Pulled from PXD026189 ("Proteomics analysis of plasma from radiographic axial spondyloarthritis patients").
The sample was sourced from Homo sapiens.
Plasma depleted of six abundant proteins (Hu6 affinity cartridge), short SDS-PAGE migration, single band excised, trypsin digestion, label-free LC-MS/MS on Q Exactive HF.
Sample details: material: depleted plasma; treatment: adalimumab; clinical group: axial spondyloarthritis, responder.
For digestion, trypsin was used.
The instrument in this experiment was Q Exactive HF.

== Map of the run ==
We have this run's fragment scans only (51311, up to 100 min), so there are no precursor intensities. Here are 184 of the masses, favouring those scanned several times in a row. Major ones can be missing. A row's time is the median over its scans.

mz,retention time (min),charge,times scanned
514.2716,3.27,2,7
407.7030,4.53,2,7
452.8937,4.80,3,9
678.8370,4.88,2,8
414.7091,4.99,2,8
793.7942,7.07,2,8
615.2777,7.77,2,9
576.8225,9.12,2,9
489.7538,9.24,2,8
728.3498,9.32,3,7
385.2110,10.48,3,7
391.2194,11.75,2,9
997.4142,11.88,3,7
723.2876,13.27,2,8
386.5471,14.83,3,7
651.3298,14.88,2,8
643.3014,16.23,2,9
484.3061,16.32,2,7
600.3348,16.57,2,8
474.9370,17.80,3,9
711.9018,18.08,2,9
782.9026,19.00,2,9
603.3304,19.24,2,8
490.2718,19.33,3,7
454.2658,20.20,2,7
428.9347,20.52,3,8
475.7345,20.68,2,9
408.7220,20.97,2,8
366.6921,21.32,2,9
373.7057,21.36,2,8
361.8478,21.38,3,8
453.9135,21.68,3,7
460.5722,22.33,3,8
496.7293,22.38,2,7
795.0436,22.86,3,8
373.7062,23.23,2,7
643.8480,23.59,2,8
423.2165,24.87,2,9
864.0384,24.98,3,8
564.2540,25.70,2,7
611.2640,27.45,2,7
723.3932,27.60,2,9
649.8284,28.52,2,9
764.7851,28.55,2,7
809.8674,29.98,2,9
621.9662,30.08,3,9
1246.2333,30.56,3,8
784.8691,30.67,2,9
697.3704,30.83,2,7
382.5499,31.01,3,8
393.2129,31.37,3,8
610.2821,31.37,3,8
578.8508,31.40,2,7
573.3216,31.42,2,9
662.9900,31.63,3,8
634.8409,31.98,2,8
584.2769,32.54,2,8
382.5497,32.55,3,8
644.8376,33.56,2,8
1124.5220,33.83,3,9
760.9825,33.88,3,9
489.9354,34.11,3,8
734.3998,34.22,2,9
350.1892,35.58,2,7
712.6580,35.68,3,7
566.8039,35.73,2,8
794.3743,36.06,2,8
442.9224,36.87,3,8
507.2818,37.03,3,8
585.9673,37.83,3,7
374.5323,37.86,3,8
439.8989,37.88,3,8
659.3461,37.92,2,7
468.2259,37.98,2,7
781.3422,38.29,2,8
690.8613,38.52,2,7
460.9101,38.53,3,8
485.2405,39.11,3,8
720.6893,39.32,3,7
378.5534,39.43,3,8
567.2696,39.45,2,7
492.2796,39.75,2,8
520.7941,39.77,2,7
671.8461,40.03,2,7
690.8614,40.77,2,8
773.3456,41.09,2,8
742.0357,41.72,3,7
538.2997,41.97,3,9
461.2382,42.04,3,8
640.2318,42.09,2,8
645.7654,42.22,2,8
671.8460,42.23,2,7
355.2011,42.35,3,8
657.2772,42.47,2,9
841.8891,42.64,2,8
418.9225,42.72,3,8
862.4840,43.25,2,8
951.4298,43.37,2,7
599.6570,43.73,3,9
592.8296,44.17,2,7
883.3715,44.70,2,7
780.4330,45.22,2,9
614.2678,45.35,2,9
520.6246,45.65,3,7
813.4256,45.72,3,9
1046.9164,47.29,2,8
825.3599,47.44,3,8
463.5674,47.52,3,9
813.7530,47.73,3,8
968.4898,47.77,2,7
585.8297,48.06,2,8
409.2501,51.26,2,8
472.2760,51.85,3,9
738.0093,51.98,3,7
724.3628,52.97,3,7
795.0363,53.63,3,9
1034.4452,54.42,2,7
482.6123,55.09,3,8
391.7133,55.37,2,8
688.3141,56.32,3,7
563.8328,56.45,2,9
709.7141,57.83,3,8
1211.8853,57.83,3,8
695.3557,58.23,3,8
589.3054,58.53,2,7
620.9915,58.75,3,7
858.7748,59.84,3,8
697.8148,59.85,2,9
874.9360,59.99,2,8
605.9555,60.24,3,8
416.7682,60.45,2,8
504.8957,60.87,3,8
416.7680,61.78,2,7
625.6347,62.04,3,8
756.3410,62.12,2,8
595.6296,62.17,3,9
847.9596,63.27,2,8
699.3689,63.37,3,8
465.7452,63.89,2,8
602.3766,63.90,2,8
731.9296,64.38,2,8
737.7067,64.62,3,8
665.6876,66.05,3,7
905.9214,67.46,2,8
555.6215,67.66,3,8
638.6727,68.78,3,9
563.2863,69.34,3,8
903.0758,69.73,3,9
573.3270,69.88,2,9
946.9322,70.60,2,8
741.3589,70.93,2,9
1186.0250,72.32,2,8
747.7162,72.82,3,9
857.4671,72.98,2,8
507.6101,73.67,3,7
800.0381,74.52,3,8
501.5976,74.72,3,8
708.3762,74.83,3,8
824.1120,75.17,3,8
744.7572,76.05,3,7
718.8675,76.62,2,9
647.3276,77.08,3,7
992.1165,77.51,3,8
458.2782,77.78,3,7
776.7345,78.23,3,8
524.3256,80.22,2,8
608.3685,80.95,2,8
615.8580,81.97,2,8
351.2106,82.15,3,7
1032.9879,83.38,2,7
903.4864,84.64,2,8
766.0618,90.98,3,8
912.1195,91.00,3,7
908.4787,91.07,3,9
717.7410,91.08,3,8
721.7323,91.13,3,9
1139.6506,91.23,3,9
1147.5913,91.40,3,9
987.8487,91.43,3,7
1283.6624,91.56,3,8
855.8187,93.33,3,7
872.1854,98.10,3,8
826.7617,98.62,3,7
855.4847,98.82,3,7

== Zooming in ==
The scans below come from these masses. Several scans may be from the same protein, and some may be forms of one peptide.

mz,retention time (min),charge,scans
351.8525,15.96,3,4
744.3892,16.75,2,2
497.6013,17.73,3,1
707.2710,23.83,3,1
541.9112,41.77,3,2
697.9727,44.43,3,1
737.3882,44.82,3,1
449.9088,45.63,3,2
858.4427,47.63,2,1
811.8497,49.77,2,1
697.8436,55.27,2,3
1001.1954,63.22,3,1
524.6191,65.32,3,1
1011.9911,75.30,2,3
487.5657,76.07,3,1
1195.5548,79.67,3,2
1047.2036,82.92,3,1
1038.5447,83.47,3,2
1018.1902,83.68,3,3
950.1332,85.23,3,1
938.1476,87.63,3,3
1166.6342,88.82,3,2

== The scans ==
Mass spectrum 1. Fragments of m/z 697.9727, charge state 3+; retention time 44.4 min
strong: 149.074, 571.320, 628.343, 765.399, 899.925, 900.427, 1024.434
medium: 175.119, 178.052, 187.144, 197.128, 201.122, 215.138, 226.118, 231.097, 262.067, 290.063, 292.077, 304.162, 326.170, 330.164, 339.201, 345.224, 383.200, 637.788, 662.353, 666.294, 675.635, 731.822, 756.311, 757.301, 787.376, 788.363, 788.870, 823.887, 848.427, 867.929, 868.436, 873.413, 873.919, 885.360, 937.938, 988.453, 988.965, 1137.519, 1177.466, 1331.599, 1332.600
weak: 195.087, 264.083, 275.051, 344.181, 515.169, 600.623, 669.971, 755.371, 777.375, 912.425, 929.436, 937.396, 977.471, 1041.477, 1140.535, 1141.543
Fragment ions:
ion	m/z
y1 +R	175.119
y3 +GL	345.224
y5 +PE	571.320
y6 +G	628.343
y7 +H	765.399
y7++	383.200
y9 +EM(+15.99)	1041.477
y11 +QY	1332.600
y15++	900.427
b2 +MC(+57.02)	292.077
y10-CH4SO	1140.535
a2	264.083
int(PQL)	339.201
y10-CH4SO isotope	1141.543
Proposed peptide: MC(+57.02)PQLQ(+0.98)QYEM(+15.99)HGPEGLR via the M+1 peak, 80% or MC(+57.02)PQLQQ(+0.98)YEM(+15.99)HGPEGLR via the M+1 peak, 5% or other, 15%
From: Alpha-2-macroglobulin (A2M, P01023)

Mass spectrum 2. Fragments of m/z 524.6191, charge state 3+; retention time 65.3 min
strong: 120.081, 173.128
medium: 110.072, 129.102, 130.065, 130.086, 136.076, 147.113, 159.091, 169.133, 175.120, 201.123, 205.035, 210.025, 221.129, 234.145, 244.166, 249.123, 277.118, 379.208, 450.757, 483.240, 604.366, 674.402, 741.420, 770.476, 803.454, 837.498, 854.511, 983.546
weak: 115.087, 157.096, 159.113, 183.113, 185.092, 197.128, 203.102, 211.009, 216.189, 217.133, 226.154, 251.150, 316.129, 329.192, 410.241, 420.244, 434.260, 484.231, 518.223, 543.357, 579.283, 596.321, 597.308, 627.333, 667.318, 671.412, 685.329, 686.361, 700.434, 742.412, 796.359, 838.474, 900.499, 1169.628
Fragment ions:
ion	m/z
y1 +K	147.113
y2 +S	234.145
y4 +SL	434.260
y6 +GL	604.366
y7 +H	741.420
y8 +I	854.511
y9 +E	983.546
y10 +W	1169.628
y12++ +TT	686.361
b2 +SL	201.123
y1-H2O	129.102
y1-NH3	130.086
y11-NH3++	627.333
b2-H2O	183.113
a2	173.128
int(TTWE)	518.223
immonium H	110.072
immonium W	159.091
Proposed peptide: SLTTWEIHGLSLSK, 99%
From: Complement C4-A (C4A, P0C0L4) (or a close relative)

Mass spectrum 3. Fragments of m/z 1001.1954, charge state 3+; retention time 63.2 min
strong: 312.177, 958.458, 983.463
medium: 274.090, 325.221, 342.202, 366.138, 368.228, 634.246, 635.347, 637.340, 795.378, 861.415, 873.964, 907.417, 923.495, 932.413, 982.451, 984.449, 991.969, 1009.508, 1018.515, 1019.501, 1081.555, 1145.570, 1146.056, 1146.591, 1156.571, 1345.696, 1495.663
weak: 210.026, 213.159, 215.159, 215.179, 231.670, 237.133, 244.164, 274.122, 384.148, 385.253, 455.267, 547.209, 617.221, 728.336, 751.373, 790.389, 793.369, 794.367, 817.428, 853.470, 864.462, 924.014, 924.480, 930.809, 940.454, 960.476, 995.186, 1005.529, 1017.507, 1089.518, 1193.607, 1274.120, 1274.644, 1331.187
Fragment ions:
ion	m/z
y2 +HR	312.177
y5 +PLD	637.340
y6 +N	751.373
y7 +L	864.462
y9 +YE	1156.571
y15++	960.476
y19++	1145.570
y21++ +EK	1274.120
b2 +VL	213.159
b3 +Q(+0.98)	342.202
b14++	817.428
b15++ +L	873.964
b16++ +V	923.495
b23++	1345.696
precursor-H2O+++	995.186
Proposed peptide: VLQ(+0.98)IEKEGAIHREELVYELNPLDHR, 80% or other, 20%
From: Complement C4-A (C4A, P0C0L4) (or a close relative), if the peptide is right

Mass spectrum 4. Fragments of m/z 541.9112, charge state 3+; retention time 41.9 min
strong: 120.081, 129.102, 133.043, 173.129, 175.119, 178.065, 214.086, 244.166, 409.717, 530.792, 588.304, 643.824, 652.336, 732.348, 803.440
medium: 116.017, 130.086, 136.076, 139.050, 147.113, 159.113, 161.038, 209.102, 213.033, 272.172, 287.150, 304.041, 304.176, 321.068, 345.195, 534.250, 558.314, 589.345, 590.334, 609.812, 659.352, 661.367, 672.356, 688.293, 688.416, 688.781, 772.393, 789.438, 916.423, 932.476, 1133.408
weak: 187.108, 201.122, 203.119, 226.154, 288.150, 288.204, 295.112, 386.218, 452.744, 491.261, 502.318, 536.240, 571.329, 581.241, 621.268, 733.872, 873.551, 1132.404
Fragment ions:
ion	m/z
y1 +R	175.119
y4 +PMM	534.250
y6 +RL	803.440
y7++ +T	452.744
y9++ +GV	530.792
y10++ +D	588.304
y11++ +Q	652.336
y12++ +C(+57.02)	732.348
b2 +C(+57.02)C(+57.02)	321.068
y2-H2O	288.150
y11-NH3++	643.824
a1	133.043
precursor-NH3+++	536.240
Proposed peptide: C(+57.02)C(+57.02)QDGVTRLPMMR, 99%
From: Complement C4-A (C4A, P0C0L4) (or a close relative)

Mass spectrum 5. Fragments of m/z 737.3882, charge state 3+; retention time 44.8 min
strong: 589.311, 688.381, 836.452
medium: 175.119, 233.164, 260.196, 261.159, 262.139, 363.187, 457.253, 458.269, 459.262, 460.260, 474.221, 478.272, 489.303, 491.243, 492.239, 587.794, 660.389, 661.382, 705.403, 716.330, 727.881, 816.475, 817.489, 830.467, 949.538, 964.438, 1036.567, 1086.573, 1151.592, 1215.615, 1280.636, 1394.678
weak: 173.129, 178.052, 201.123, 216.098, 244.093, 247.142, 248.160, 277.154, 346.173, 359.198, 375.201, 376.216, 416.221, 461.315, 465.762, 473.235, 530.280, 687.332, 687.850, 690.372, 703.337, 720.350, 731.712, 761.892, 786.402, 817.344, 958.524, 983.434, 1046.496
Fragment ions:
ion	m/z
y2 +DK	262.139
y3 +T	363.187
y4 +Q	491.243
y7 +VFV	836.452
y8 +L	949.538
y9 +S	1036.567
y10 +D	1151.592
y11 +E	1280.636
y12 +N	1394.678
y13++ +K	761.892
b3 +RTT	359.198
b4 +V	458.269
b5 +M	589.311
b6 +V	688.381
b7 +K	816.475
b8++ +N	465.762
b9++ +E	530.280
b10++ +D	587.794
b12++ +SL	687.850
y4-H2O	473.235
y4-NH3	474.221
y6-NH3	720.350
b8-NH3++	457.253
a6	660.389
precursor-NH3+++	731.712
int(TV-CO)	173.129
int(TV)	201.123
int(NE-CO)	216.098
int(NE)	244.093
int(VF)	247.142
int(FVQ)	375.201
Proposed peptide: RTTVMVKNEDSLVFVQTDK, 99%
From: Alpha-2-macroglobulin (A2M, P01023)

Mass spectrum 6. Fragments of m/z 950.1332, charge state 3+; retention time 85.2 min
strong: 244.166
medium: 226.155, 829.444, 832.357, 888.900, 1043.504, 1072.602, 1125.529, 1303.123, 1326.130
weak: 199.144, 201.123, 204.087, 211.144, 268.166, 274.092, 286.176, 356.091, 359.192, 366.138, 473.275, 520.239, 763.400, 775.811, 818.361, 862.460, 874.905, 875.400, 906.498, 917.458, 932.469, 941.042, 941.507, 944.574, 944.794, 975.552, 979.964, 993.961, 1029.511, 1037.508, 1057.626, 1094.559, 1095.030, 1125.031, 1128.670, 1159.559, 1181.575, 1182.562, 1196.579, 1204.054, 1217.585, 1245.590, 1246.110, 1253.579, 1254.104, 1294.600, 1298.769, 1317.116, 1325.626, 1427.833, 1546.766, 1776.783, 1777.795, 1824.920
Fragment ions:
ion	m/z
y2 +PK	244.166
y3 +D	359.192
y6 +YIQ	763.400
y7 +V	862.460
y8 +L	975.552
y9 +P	1072.602
y11 +LI	1298.769
y18++	1094.559
y22++	1325.626
b2 +VV	199.144
b3 +S	286.176
b13++	775.811
b14++ +L	832.357
b15 +I	1776.783
b15++	888.900
b17++ +PL	993.961
b18++ +V	1043.504
b19++ +Y	1125.031
b20++ +I	1181.575
b21++ +Q	1245.590
b22++ +D	1303.123
y2-H2O	226.155
y22-NH3++	1317.116
b3-H2O	268.166
b22-NH3++	1294.600
int(PL)	211.144
int(PLVY)	473.275
int(YIQD)	520.239
b19++ isotope	1125.529
y22++ isotope	1326.130
b15 isotope	1777.795
Proposed peptide: VVSMDENFHPLNELIPLVYIQDPK + a calcium ion in place of two protons (+37.947 Da) (site open), 90%
From: Alpha-2-macroglobulin (A2M, P01023)

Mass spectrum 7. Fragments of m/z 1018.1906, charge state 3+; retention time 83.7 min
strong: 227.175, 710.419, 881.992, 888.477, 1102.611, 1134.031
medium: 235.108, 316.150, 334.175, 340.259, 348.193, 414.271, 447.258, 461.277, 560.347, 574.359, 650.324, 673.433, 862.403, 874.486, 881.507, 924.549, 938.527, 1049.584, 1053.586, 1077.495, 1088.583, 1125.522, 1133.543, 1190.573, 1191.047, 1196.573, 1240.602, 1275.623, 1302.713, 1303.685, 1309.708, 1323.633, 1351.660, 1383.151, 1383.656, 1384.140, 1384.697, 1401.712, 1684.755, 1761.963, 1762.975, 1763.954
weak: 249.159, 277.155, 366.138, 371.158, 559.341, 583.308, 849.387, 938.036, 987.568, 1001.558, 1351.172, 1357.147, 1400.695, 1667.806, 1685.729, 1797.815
Fragment ions:
ion	m/z
y7	849.387
y15	1684.755
y16 +I	1797.815
y21++	1134.031
y22++ +L	1190.573
y24++ +AV	1275.623
y25++ +Y	1357.147
b2 +LL	227.175
b3 +I	340.259
b5 +YA	574.359
b6 +V	673.433
b21++	1102.611
y3-NH3	316.150
y21-NH3++	1125.522
int(YAV)	334.175
int(IYA)	348.193
int(PTGD)	371.158
int(IYAV)	447.258
int(LIYA)	461.277
int(PTGDVI)	583.308
Proposed peptide: LLIYAVLPTGDVIGDSAKYDVENC(+57.02)LAN(+0.98)K, 50% or LLIYAVLPTGDVIGDSAKYDVEN(+0.98)C(+57.02)LANK, 10% or other, 40%
From: Alpha-2-macroglobulin (A2M, P01023), if the peptide is right

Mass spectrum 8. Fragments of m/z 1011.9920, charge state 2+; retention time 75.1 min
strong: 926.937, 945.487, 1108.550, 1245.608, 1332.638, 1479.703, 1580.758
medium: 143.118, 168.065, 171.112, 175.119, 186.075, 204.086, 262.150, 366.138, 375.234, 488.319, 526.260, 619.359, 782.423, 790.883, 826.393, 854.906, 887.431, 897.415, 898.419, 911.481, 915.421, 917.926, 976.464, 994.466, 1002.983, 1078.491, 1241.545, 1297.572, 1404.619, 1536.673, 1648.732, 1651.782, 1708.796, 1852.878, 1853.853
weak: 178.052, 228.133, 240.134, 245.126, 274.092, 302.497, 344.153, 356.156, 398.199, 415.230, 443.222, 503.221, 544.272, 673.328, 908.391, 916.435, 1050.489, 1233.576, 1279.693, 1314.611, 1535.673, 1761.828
Fragment ions:
ion	m/z
y1 +R	175.119
y2 +S	262.150
y3 +L	375.234
y4 +I	488.319
y5 +M	619.359
y6 +Y	782.423
y7 +Y	945.487
y8 +Y	1108.550
y9 +H	1245.608
y10 +S	1332.638
y11 +F	1479.703
y12 +T	1580.758
y12++	790.883
y13 +A	1651.782
y13++	826.393
y14 +G	1708.796
y14++	854.906
y15++ +S	898.419
y16 +G	1852.878
y16++	926.937
y17++ +V	976.464
b2 +AV	171.112
b3 +G	228.133
b6 +SGA	443.222
b7 +T	544.272
b10 +FSH	915.421
b11 +Y	1078.491
b12 +Y	1241.545
b13 +Y	1404.619
b14 +M	1535.673
b15 +I	1648.732
b16 +L	1761.828
y2-NH3	245.126
y10-H2O	1314.611
y16-H2O++	917.926
b7-H2O	526.260
b8-H2O	673.328
b10-H2O	897.415
a2	143.118
a6	415.230
a10	887.431
precursor-H2O++	1002.983
b14 isotope	1536.673
Proposed peptide: AVGSGATFSHYYYMILSR, 99%
From: Complement C4-A (C4A, P0C0L4) (or a close relative)

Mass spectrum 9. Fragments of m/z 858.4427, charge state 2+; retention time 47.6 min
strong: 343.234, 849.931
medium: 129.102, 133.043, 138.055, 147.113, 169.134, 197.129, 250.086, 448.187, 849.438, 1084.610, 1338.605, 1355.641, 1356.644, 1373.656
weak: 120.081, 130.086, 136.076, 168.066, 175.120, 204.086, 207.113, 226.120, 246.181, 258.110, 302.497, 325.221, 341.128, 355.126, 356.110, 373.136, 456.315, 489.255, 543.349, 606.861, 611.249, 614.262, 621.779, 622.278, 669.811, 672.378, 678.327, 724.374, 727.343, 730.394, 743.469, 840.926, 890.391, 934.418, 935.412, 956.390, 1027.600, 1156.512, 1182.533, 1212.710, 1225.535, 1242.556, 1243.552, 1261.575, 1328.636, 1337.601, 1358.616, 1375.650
Fragment ions:
ion	m/z
y1 +K	147.113
y2 +V	246.181
y3 +P	343.234
y4 +I	456.315
y5 +S	543.349
y7 +SI	743.469
y9 +HF	1027.600
y10 +G	1084.610
y11 +K	1212.710
y11++	606.861
y12++ +M	672.378
b2 +QE	258.110
b3 +D	373.136
b12	1373.656
y1-H2O	129.102
y1-NH3	130.086
y3-H2O	325.221
b3-H2O	355.126
b3-NH3	356.110
b5-H2O	614.262
b8-NH3	956.390
b10-NH3	1156.512
b11-H2O	1242.556
b11-NH3	1243.552
b11-H2O++	621.779
b11-NH3++	622.278
b12-H2O	1355.641
b12-NH3	1356.644
b12-H2O++	678.327
b13-NH3++	727.343
precursor-H2O++	849.438
precursor-NH3++	849.931
int(PV-CO)	169.134
int(PV)	197.129
immonium F	120.081
Proposed peptide: QEDMKGHFSISIPVK, 99%
From: Alpha-2-macroglobulin (A2M, P01023)

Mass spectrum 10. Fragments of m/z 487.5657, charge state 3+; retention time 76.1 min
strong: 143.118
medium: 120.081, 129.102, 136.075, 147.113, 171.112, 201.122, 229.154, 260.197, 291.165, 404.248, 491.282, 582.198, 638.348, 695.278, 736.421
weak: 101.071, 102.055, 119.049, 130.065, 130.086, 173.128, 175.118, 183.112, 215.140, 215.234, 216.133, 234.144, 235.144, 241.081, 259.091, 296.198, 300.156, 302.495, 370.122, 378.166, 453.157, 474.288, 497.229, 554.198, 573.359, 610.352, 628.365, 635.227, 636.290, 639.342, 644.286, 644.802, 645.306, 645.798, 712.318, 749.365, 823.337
Fragment ions:
ion	m/z
y1 +K	147.113
y2 +S	234.144
y3 +G	291.165
y4 +L	404.248
y5 +S	491.282
y6 +F	638.348
y11++	645.798
b2 +GL	171.112
b3 +E	300.156
b4 +E(+23.96)	453.157
b5 +E	582.198
b6 +L	695.278
b7 +Q	823.337
y1-H2O	129.102
y1-NH3	130.086
y2-H2O	216.133
a2	143.118
a5	554.198
int(SL-CO)	173.128
int(SL-H2O)	183.112
int(SL)	201.122
immonium Q	101.071
immonium E	102.055
immonium F	120.081
Proposed peptide: GLEEELQFSLGSK with an aluminium ion in place of three protons (+23.958 Da); the site is not settled, 90%
From: Complement C4-A (C4A, P0C0L4) (or a close relative)

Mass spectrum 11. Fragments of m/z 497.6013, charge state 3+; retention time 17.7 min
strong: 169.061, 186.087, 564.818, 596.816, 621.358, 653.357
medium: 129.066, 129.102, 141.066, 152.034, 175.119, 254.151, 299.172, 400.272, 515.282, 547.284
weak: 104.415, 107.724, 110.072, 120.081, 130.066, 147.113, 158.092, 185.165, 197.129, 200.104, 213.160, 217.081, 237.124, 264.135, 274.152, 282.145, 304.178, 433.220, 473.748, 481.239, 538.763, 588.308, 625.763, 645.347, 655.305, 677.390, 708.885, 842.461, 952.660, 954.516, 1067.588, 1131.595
Fragment ions:
ion	m/z
y1 +R	175.119
y3 +PK	400.272
y7++	473.748
y8++ +F	547.284
y9++ +V	596.816
y10++ +I	653.357
b2 +GQ	186.087
b3 +I	299.172
y8-CH4SO++	515.282
y8-NH3++	538.763
y9-CH4SO++	564.818
y9-NH3++	588.308
y10-CH4SO++	621.358
b2-NH3	169.061
b3-NH3	282.145
a2	158.092
int(IV-CO)	185.165
int(IV)	213.160
immonium F	120.081
Proposed peptide: GQIVFM(+15.99)NREPKR, 99%
From: Complement C4-A (C4A, P0C0L4) (or a close relative)

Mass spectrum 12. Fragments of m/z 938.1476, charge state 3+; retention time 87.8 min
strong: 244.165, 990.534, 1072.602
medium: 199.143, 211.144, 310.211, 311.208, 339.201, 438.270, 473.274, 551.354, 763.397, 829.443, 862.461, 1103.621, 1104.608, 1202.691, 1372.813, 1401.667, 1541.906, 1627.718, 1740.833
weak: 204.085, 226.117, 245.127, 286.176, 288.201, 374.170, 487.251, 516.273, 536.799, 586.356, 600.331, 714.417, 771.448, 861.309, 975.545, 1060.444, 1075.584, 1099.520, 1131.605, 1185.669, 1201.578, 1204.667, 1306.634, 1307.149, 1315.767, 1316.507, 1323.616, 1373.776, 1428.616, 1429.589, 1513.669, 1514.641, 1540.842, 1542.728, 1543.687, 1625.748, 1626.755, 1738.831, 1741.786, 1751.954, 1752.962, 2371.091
Compared with scan 6, this peptide measures about 35.96 Da lighter. Shared peaks include scan 6's b2, b3, y2, y6, y7, y8 and y9. Moved by the same mass: scan 6's b15 to 1740.833.
Fragment ions:
ion	m/z
y2 +PK	244.165
y4 +QD	487.251
y5 +I	600.331
y6 +Y	763.397
y7 +V	862.461
y8 +L	975.545
y9 +P	1072.602
y9++	536.799
y10 +I	1185.669
y12++ +EL	714.417
y15 +PLN(+0.98)	1752.962
b2 +VV	199.143
b3 +S	286.176
b9	1060.444
b13	1514.641
b14 +L	1627.718
b15 +I	1740.833
int(PLV)	310.211
int(PLVY)	473.274
int(PLVYI)	586.356
Proposed peptide: VVSMDEN(+0.98)FHPLN(+0.98)ELIPLVYIQDPK, 50% or VVSMDENFHPLN(+0.98)ELIPLVYIQDPK via the M+1 peak, 25% or VVSMDEN(+0.98)FHPLNELIPLVYIQDPK via the M+1 peak, 20%
From: Alpha-2-macroglobulin (A2M, P01023)

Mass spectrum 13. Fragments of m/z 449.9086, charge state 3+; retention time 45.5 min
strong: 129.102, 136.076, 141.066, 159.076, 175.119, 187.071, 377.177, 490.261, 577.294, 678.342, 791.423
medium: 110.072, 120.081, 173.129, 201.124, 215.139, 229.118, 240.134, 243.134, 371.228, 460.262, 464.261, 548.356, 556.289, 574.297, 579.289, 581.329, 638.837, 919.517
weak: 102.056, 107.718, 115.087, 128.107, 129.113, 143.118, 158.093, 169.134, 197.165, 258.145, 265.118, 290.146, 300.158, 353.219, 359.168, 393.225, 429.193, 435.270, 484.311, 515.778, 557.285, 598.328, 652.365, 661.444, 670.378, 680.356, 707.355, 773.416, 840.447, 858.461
Fragment ions:
ion	m/z
y1 +R	175.119
y2 +D	290.146
y3 +S	377.177
y4 +L	490.261
y5 +S	577.294
y6 +T	678.342
y7 +L	791.423
y8 +K	919.517
y8++	460.262
y10++ +LE	581.329
y11++ +D	638.837
b2 +AD	187.071
b3 +L	300.158
b4 +E	429.193
b5 +K	557.285
b6 +L	670.378
b8 +TS	858.461
y1-NH3	158.093
y3-H2O	359.168
y7-H2O	773.416
y9-H2O++	515.778
b6-H2O	652.365
b8-H2O	840.447
a2	159.076
int(SL-CO)	173.129
int(SL)	201.124
int(LT)	215.139
int(DL)	229.118
int(EK-H2O)	240.134
int(LE)	243.134
int(EK)	258.145
int(LEK-H2O)	353.219
int(LEK)	371.228
int(LEKL)	484.311
immonium E	102.056
immonium R	129.113
Proposed peptide: ADLEKLTSLSDR, 99%
From: Complement C4-A (C4A, P0C0L4) (or a close relative)

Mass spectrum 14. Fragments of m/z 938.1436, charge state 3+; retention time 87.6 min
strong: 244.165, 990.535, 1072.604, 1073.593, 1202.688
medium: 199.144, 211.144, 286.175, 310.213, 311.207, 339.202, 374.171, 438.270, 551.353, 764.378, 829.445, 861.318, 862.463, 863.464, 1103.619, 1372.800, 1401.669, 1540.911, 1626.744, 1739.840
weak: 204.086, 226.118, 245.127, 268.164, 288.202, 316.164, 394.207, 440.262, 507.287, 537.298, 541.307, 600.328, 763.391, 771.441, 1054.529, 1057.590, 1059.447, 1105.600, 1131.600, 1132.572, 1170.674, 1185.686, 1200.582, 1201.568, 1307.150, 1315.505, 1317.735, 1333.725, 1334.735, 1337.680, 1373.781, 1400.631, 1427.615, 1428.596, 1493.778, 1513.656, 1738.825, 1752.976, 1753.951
Fragment ions:
ion	m/z
y2 +PK	244.165
y5 +IQD	600.328
y6 +Y	763.391
y7 +V	862.463
y9 +PL	1072.604
y10 +I	1185.686
y15	1752.976
y22++	1307.150
b2 +VV	199.144
b3 +S	286.175
b9	1059.447
b13	1513.656
b14 +L	1626.744
b15 +I	1739.840
y19-H2O++	1131.600
b3-H2O	268.164
int(PLV)	310.213
y7 isotope	863.464
Proposed peptide: VVSMDENFHPLN(+0.98)ELIPLVYIQDPK via the M+1 peak, 90%
From: Alpha-2-macroglobulin (A2M, P01023)

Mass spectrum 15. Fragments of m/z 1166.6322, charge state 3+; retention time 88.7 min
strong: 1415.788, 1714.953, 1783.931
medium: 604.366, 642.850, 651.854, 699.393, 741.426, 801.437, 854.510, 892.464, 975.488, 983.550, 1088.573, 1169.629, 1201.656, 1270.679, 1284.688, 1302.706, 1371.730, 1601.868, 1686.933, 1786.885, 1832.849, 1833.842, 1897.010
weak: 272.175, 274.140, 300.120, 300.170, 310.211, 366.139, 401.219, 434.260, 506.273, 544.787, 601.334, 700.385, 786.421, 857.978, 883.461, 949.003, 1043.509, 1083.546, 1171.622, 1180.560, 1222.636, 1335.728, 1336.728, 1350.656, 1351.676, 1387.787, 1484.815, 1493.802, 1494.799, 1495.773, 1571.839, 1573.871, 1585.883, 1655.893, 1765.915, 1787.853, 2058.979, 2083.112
Compared with scan 2, the neutral mass is about 1926.04 Da heavier. Shared peaks include that scan's y4, y6, y7, y8, y9 and y10.
Fragment ions:
ion	m/z
y4	434.260
y6 +GL	604.366
y7 +H	741.426
y8 +I	854.510
y9 +E	983.550
y10 +W	1169.629
y11 +T	1270.679
y12 +T	1371.730
y13 +L	1484.815
y14 +S	1571.839
y14++	786.421
y16 +PD	1783.931
y16++	892.464
y17 +L	1897.010
y17++	949.003
b8	975.488
b9 +I	1088.573
b9++	544.787
b10 +L	1201.656
b10++	601.334
b11 +T	1302.706
b11++	651.854
b12 +L	1415.788
b13 +W	1601.868
b13++	801.437
b14 +L	1714.953
b14++	857.978
y16-H2O	1765.915
y16-H2O++	883.461
b11-H2O	1284.688
b11-H2O++	642.850
b12-H2O++	699.393
a12	1387.787
a13	1573.871
int(LW-CO)	272.175
int(PDS)	300.120
int(LW)	300.170
int(TLW)	401.219
Proposed peptide: VETVDRFQILTLWLPDSLTTWEIHGLSLSK, 99%
From: Complement C4-A (C4A, P0C0L4) (or a close relative)

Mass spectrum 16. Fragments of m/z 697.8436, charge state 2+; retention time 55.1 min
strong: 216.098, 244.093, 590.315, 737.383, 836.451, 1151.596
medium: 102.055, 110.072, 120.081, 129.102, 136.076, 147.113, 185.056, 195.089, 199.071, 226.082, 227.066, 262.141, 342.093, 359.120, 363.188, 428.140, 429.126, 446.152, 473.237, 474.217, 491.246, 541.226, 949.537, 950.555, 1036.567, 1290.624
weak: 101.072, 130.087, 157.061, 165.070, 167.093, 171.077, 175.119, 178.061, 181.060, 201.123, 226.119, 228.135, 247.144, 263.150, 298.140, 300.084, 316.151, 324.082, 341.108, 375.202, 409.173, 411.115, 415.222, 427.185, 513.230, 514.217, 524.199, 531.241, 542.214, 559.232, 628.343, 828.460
Compared with scan 5, the neutral mass is about 815.47 Da lighter. The peaks in common include scan 5's y2, y3, y4, y7, y8, y9 and y10.
Fragment ions:
ion	m/z
y1 +K	147.113
y2 +D	262.141
y3 +T	363.188
y4 +Q	491.246
y5 +V	590.315
y6 +F	737.383
y7 +V	836.451
y8 +L	949.537
y9 +S	1036.567
y10 +D	1151.596
b2 +NE	244.093
b3 +D	359.120
b4 +S	446.152
b5 +L	559.232
y1-H2O	129.102
y1-NH3	130.087
y4-H2O	473.237
y4-NH3	474.217
b2-H2O	226.082
b2-NH3	227.066
b3-H2O	341.108
b3-NH3	342.093
b4-H2O	428.140
b4-NH3	429.126
b5-H2O	541.226
b5-NH3	542.214
a2	216.098
a5	531.241
int(SL)	201.123
int(VQ)	228.135
int(VF)	247.144
int(DSL-H2O)	298.140
int(DSL)	316.151
int(FVQ)	375.202
int(DSLV)	415.222
immonium Q	101.072
immonium E	102.055
immonium F	120.081
Proposed peptide: NEDSLVFVQTDK, 99%
From: Alpha-2-macroglobulin (A2M, P01023)

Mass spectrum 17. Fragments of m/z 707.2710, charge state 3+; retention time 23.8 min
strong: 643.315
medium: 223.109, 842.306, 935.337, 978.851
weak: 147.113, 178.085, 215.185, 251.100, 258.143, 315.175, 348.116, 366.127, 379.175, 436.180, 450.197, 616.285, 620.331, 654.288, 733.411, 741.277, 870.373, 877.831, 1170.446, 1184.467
Fragment ions:
ion	m/z
y1 +K	147.113
y3 +C(+57.02)E	436.180
y5 +AF	654.288
y10	1184.467
y12++ +C(+57.02)H	741.277
y14++ +SD	842.306
y15++ +A	877.831
y16++ +D	935.337
y17++ +S	978.851
b2 +YS	251.100
b3 +D	366.127
y2-H2O	258.143
b3-H2O	348.116
a2	223.109
Proposed peptide: YSDASDC(+57.02)HGE(+14.02)DSQAFC(+57.02)EK, 20% or YSDASDC(+57.02)HGED(+14.02)SQAFC(+57.02)EK, 15% or other, 65%
From: Alpha-2-macroglobulin (A2M, P01023), if the peptide is right

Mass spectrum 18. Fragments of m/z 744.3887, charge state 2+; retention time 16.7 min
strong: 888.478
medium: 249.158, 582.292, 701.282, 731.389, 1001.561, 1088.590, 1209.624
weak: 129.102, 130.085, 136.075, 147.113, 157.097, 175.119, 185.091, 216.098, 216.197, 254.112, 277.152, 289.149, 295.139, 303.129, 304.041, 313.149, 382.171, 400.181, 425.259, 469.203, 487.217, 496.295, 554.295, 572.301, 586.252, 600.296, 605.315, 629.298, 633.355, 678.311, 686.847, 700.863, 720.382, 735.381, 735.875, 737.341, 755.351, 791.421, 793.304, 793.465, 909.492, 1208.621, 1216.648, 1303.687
Fragment ions:
ion	m/z
y1 +R	175.119
y3 +HL	425.259
y4 +A	496.295
y5 +H	633.355
y6 +S	720.382
y7 +A	791.421
y8 +P	888.478
y9 +L	1001.561
y10 +S	1088.590
y11 +Q	1216.648
y12 +S	1303.687
y13++ +P	700.863
b2 +SP	185.091
b4 +SQ	400.181
b5 +S	487.217
b6 +L	600.296
b3-H2O	254.112
b4-H2O	382.171
b5-H2O	469.203
b6-H2O	582.292
a2	157.097
a6	572.301
precursor-H2O++	735.381
precursor-NH3++	735.875
int(SQ)	216.098
int(PSQ-H2O)	295.139
int(SQS)	303.129
int(PSQ)	313.149
Proposed peptide: SPSQSLPASHAHLR, 99%
From: Alpha-2-macroglobulin (A2M, P01023)

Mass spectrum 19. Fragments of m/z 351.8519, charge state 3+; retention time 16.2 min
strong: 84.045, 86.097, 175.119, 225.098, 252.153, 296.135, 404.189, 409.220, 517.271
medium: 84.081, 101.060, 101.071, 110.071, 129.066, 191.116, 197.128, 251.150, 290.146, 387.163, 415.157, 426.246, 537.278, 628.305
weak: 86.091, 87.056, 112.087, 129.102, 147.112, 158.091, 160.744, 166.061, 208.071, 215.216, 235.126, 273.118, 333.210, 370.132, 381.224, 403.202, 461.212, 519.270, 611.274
Fragment ions:
ion	m/z
y1 +R	175.119
y2 +N(+0.98)	290.146
y3 +N	404.189
y4 +L	517.271
b2 +SH	225.098
b3 +A	296.135
b4 +L	409.220
b5 +Q	537.278
y1-NH3	158.091
y2-NH3	273.118
y3-NH3	387.163
y5-NH3	628.305
b5-H2O	519.270
a4	381.224
immonium Q-NH3	84.045
immonium L/I	86.097
immonium N	87.056
immonium Q	101.071
immonium H	110.071
immonium R-NH3	112.087
Proposed peptide: SHALQLNN(+0.98)R, 99%
From: Complement C4-A (C4A, P0C0L4) (or a close relative)

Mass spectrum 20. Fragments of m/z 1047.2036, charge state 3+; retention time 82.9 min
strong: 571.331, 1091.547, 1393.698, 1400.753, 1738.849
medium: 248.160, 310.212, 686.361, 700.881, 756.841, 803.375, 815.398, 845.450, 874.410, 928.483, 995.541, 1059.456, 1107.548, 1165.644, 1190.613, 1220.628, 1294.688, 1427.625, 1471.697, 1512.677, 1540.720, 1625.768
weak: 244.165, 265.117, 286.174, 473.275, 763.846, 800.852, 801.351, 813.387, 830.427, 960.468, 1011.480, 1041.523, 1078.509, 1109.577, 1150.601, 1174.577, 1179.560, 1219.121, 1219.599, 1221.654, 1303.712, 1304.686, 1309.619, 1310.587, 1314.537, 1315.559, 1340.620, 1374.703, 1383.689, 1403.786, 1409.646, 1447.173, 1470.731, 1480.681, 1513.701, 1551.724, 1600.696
Fragment ions:
ion	m/z
y5	571.331
y6 +D	686.361
y7 +Q(+0.98)	815.398
y8 +I	928.483
y9 +Y	1091.547
y10 +V	1190.613
y11 +L	1303.712
y12 +P	1400.753
y12++	700.881
y25++	1470.731
b3 +VVS	286.174
b9	1059.456
b13	1512.677
b13++	756.841
b14 +L	1625.768
b14++	813.387
b15 +I	1738.849
int(PLV)	310.212
int(PLVY)	473.275
Proposed peptide: VVSMDENFHPLNELIPLVYIQ(+0.98)DPKGNR via the M+1 peak, 90%
From: Alpha-2-macroglobulin (A2M, P01023)

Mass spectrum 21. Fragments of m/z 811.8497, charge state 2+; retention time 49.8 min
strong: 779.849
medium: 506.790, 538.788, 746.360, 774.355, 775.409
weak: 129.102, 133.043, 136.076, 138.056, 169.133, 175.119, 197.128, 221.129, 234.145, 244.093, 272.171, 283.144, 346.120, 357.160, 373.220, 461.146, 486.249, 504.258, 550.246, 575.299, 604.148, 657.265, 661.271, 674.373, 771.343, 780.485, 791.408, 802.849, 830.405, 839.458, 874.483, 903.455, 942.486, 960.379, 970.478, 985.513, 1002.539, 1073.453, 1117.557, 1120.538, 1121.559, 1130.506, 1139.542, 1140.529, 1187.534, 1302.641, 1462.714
Fragment ions:
ion	m/z
y1 +R	175.119
y4 +PM(+15.99)M	550.246
y9++	538.788
b5	604.148
b9	1073.453
y4-CH4SO	486.249
y7-NH3	903.455
y9-CH4SO++	506.790
y11-NH3	1302.641
precursor-CH4SO++	779.849
precursor-H2O++	802.849
immonium C(cam)	133.043
Proposed peptide: C(+39.99)C(+57.02)QDGVTRLPM(+15.99)MR, 20% or C(+39.99)C(+57.02)QDGVTRLPMM(+15.99)R, 20% or other, 60%
From: Complement C4-A (C4A, P0C0L4) (or a close relative), if the peptide is right

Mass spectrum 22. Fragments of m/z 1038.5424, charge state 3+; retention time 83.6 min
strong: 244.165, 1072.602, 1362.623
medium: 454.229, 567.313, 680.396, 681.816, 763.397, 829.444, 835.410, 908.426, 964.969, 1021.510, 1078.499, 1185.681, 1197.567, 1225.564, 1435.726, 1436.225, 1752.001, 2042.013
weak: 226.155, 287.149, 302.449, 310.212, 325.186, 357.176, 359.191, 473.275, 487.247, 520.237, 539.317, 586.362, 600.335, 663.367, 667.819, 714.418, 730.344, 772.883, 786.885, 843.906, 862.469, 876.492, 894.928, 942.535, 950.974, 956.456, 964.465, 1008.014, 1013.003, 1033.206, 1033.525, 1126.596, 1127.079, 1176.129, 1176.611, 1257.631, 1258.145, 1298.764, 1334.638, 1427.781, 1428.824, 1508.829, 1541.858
Compared with scan 6, the neutral mass is about 265.23 Da heavier. Shared peaks include scan 6's y2, y3, y6, y7, y9 and y11. Moved by the same mass, divided by the ion's charge: that scan's b13++ to 908.426 (b15++ here), b14++ to 964.969 (b16++ here), b15 to 2042.013 (b17 here), b15++ to 1021.510 (b17++ here), b18++ to 1176.129 (b20++ here).
Fragment ions:
ion	m/z
y2 +PK	244.165
y3 +D	359.191
y4 +Q	487.247
y5 +I	600.335
y6 +Y	763.397
y7 +V	862.469
y9 +PL	1072.602
y10 +I	1185.681
y11 +L	1298.764
y12++ +E	714.418
y13 +N	1541.858
y15 +PL	1752.001
y15++	876.492
b7	835.410
b8 +E	964.465
b9 +N	1078.499
b10 +F	1225.564
b11 +H	1362.623
b11++	681.816
b12++ +P	730.344
b13++ +L	786.885
b14++ +N	843.906
b15++ +E	908.426
b16++ +L	964.969
b17 +I	2042.013
b17++	1021.510
b20++ +PLV	1176.129
b21++ +Y	1257.631
b24++ +IQD	1435.726
y2-H2O	226.155
b2-NH3	287.149
b16-NH3++	956.456
b17-NH3++	1013.003
a10	1197.567
int(PLV)	310.212
int(PLN)	325.186
int(LNE)	357.176
int(PLNE)	454.229
int(PLVY)	473.275
int(YIQD)	520.237
int(PLNEL)	567.313
int(PLVYI)	586.362
int(PLNELI)	680.396
b24++ isotope	1436.225
Proposed peptide: FRVVSMDENFHPLNELIPLVYIQDPK, 99%
From: Alpha-2-macroglobulin (A2M, P01023)

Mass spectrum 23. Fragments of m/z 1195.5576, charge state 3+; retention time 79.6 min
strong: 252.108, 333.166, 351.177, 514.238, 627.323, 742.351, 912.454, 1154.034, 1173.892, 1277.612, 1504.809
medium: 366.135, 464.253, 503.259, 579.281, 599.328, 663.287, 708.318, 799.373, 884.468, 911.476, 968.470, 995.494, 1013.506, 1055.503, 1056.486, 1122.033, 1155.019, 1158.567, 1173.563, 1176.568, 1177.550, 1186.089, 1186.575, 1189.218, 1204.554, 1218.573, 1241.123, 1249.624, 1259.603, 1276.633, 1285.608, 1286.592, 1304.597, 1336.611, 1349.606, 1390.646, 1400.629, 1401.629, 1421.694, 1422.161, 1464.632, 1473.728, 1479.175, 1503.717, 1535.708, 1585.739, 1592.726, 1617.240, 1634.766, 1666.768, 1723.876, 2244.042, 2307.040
Fragment ions:
ion	m/z
y4	464.253
y5 +D	579.281
y6 +E	708.318
y8 +FL	968.470
y9 +S	1055.503
y10 +Y	1218.573
y11 +M	1349.606
y12 +D	1464.632
y13 +K	1592.726
y20	2307.040
y20++	1154.034
y21++ +T	1204.554
y23++ +TY	1336.611
y26++ +N(+0.98)GI	1479.175
y27++ +I	1535.708
y28++ +Y	1617.240
y29++ +V	1666.768
b2 +HN	252.108
b3 +V	351.177
b4 +Y	514.238
b5 +I	627.323
b6 +N(+0.98)	742.351
b7 +G	799.373
b8 +I	912.454
b9 +T	1013.506
b10 +Y	1176.568
b11 +T	1277.612
b13 +PV	1473.728
y11-CH4SO	1285.608
y12-CH4SO	1400.629
y20-CH4SO++	1122.033
y23-CH4SO++	1304.597
y27-CH4SO++	1503.717
b3-H2O	333.166
b9-H2O	995.494
b10-H2O	1158.567
b11-H2O	1259.603
a5	599.328
a11	1249.624
precursor-CH4SO+++	1173.892
precursor-H2O+++	1189.218
y12-CH4SO isotope	1401.629
Proposed peptide: HNVYIN(+0.98)GITYTPVSSTNEKDMYSFLEDM(+15.99)GLK via the M+1 peak, 90%
From: Alpha-2-macroglobulin (A2M, P01023)

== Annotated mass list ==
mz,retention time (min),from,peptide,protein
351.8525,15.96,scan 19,SHALQLNN(+0.98)R,C4A (or a close relative)
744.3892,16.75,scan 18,SPSQSLPASHAHLR,A2M
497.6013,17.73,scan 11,GQIVFM(+15.99)NREPKR,C4A (or a close relative)
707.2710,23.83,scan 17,YSDASDC(+57.02)HGE(+14.02)DSQAFC(+57.02)EK (only a guess),"A2M, if the peptide is right"
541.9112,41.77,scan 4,C(+57.02)C(+57.02)QDGVTRLPMMR,C4A (or a close relative)
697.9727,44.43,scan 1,MC(+57.02)PQLQ(+0.98)QYEM(+15.99)HGPEGLR via the M+1 peak (uncertain),A2M
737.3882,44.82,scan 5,RTTVMVKNEDSLVFVQTDK,A2M
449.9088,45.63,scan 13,ADLEKLTSLSDR,C4A (or a close relative)
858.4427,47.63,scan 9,QEDMKGHFSISIPVK,A2M
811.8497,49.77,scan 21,C(+39.99)C(+57.02)QDGVTRLPM(+15.99)MR (only a guess),"C4A (or a close relative), if the peptide is right"
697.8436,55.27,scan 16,NEDSLVFVQTDK,A2M
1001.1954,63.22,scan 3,VLQ(+0.98)IEKEGAIHREELVYELNPLDHR (uncertain),"C4A (or a close relative), if the peptide is right"
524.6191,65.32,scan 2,SLTTWEIHGLSLSK,C4A (or a close relative)
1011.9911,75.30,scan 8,AVGSGATFSHYYYMILSR,C4A (or a close relative)
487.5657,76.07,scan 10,GLEEELQFSLGSK with an aluminium ion in place of three protons (+23.958 Da); the site is not settled,C4A (or a close relative)
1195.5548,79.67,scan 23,HNVYIN(+0.98)GITYTPVSSTNEKDMYSFLEDM(+15.99)GLK via the M+1 peak,A2M
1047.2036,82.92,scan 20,VVSMDENFHPLNELIPLVYIQ(+0.98)DPKGNR via the M+1 peak,A2M
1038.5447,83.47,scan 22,FRVVSMDENFHPLNELIPLVYIQDPK,A2M
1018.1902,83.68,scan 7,LLIYAVLPTGDVIGDSAKYDVENC(+57.02)LAN(+0.98)K (only a guess),"A2M, if the peptide is right"
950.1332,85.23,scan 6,VVSMDENFHPLNELIPLVYIQDPK + a calcium ion in place of two protons (+37.947 Da) (site open),A2M
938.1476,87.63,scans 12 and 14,VVSMDENFHPLN(+0.98)ELIPLVYIQDPK via the M+1 peak,A2M
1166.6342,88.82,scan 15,VETVDRFQILTLWLPDSLTTWEIHGLSLSK,C4A (or a close relative)

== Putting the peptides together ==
- Scans 1, 5, 6, 9, 12, 14, 16, 18, 20, 22 and 23: 9 peptides of Alpha-2-macroglobulin (A2M, P01023). These scans cover residues 117-135, 146-174, 517-531, 573-586, 646-676 and 688-704 of its 1474 residues. Scans 7 and 17 may belong here too.
- Scans 2, 4, 8, 10, 11, 13, 15 and 19: 8 peptides of Complement C4-A (C4A, P0C0L4). These scans cover residues 495-524, 702-714, 786-815, 1341-1349, 1353-1365 and 1499-1510 of its 1744 residues. Each could also come from a close relative. Scans 3 and 21 may belong here too.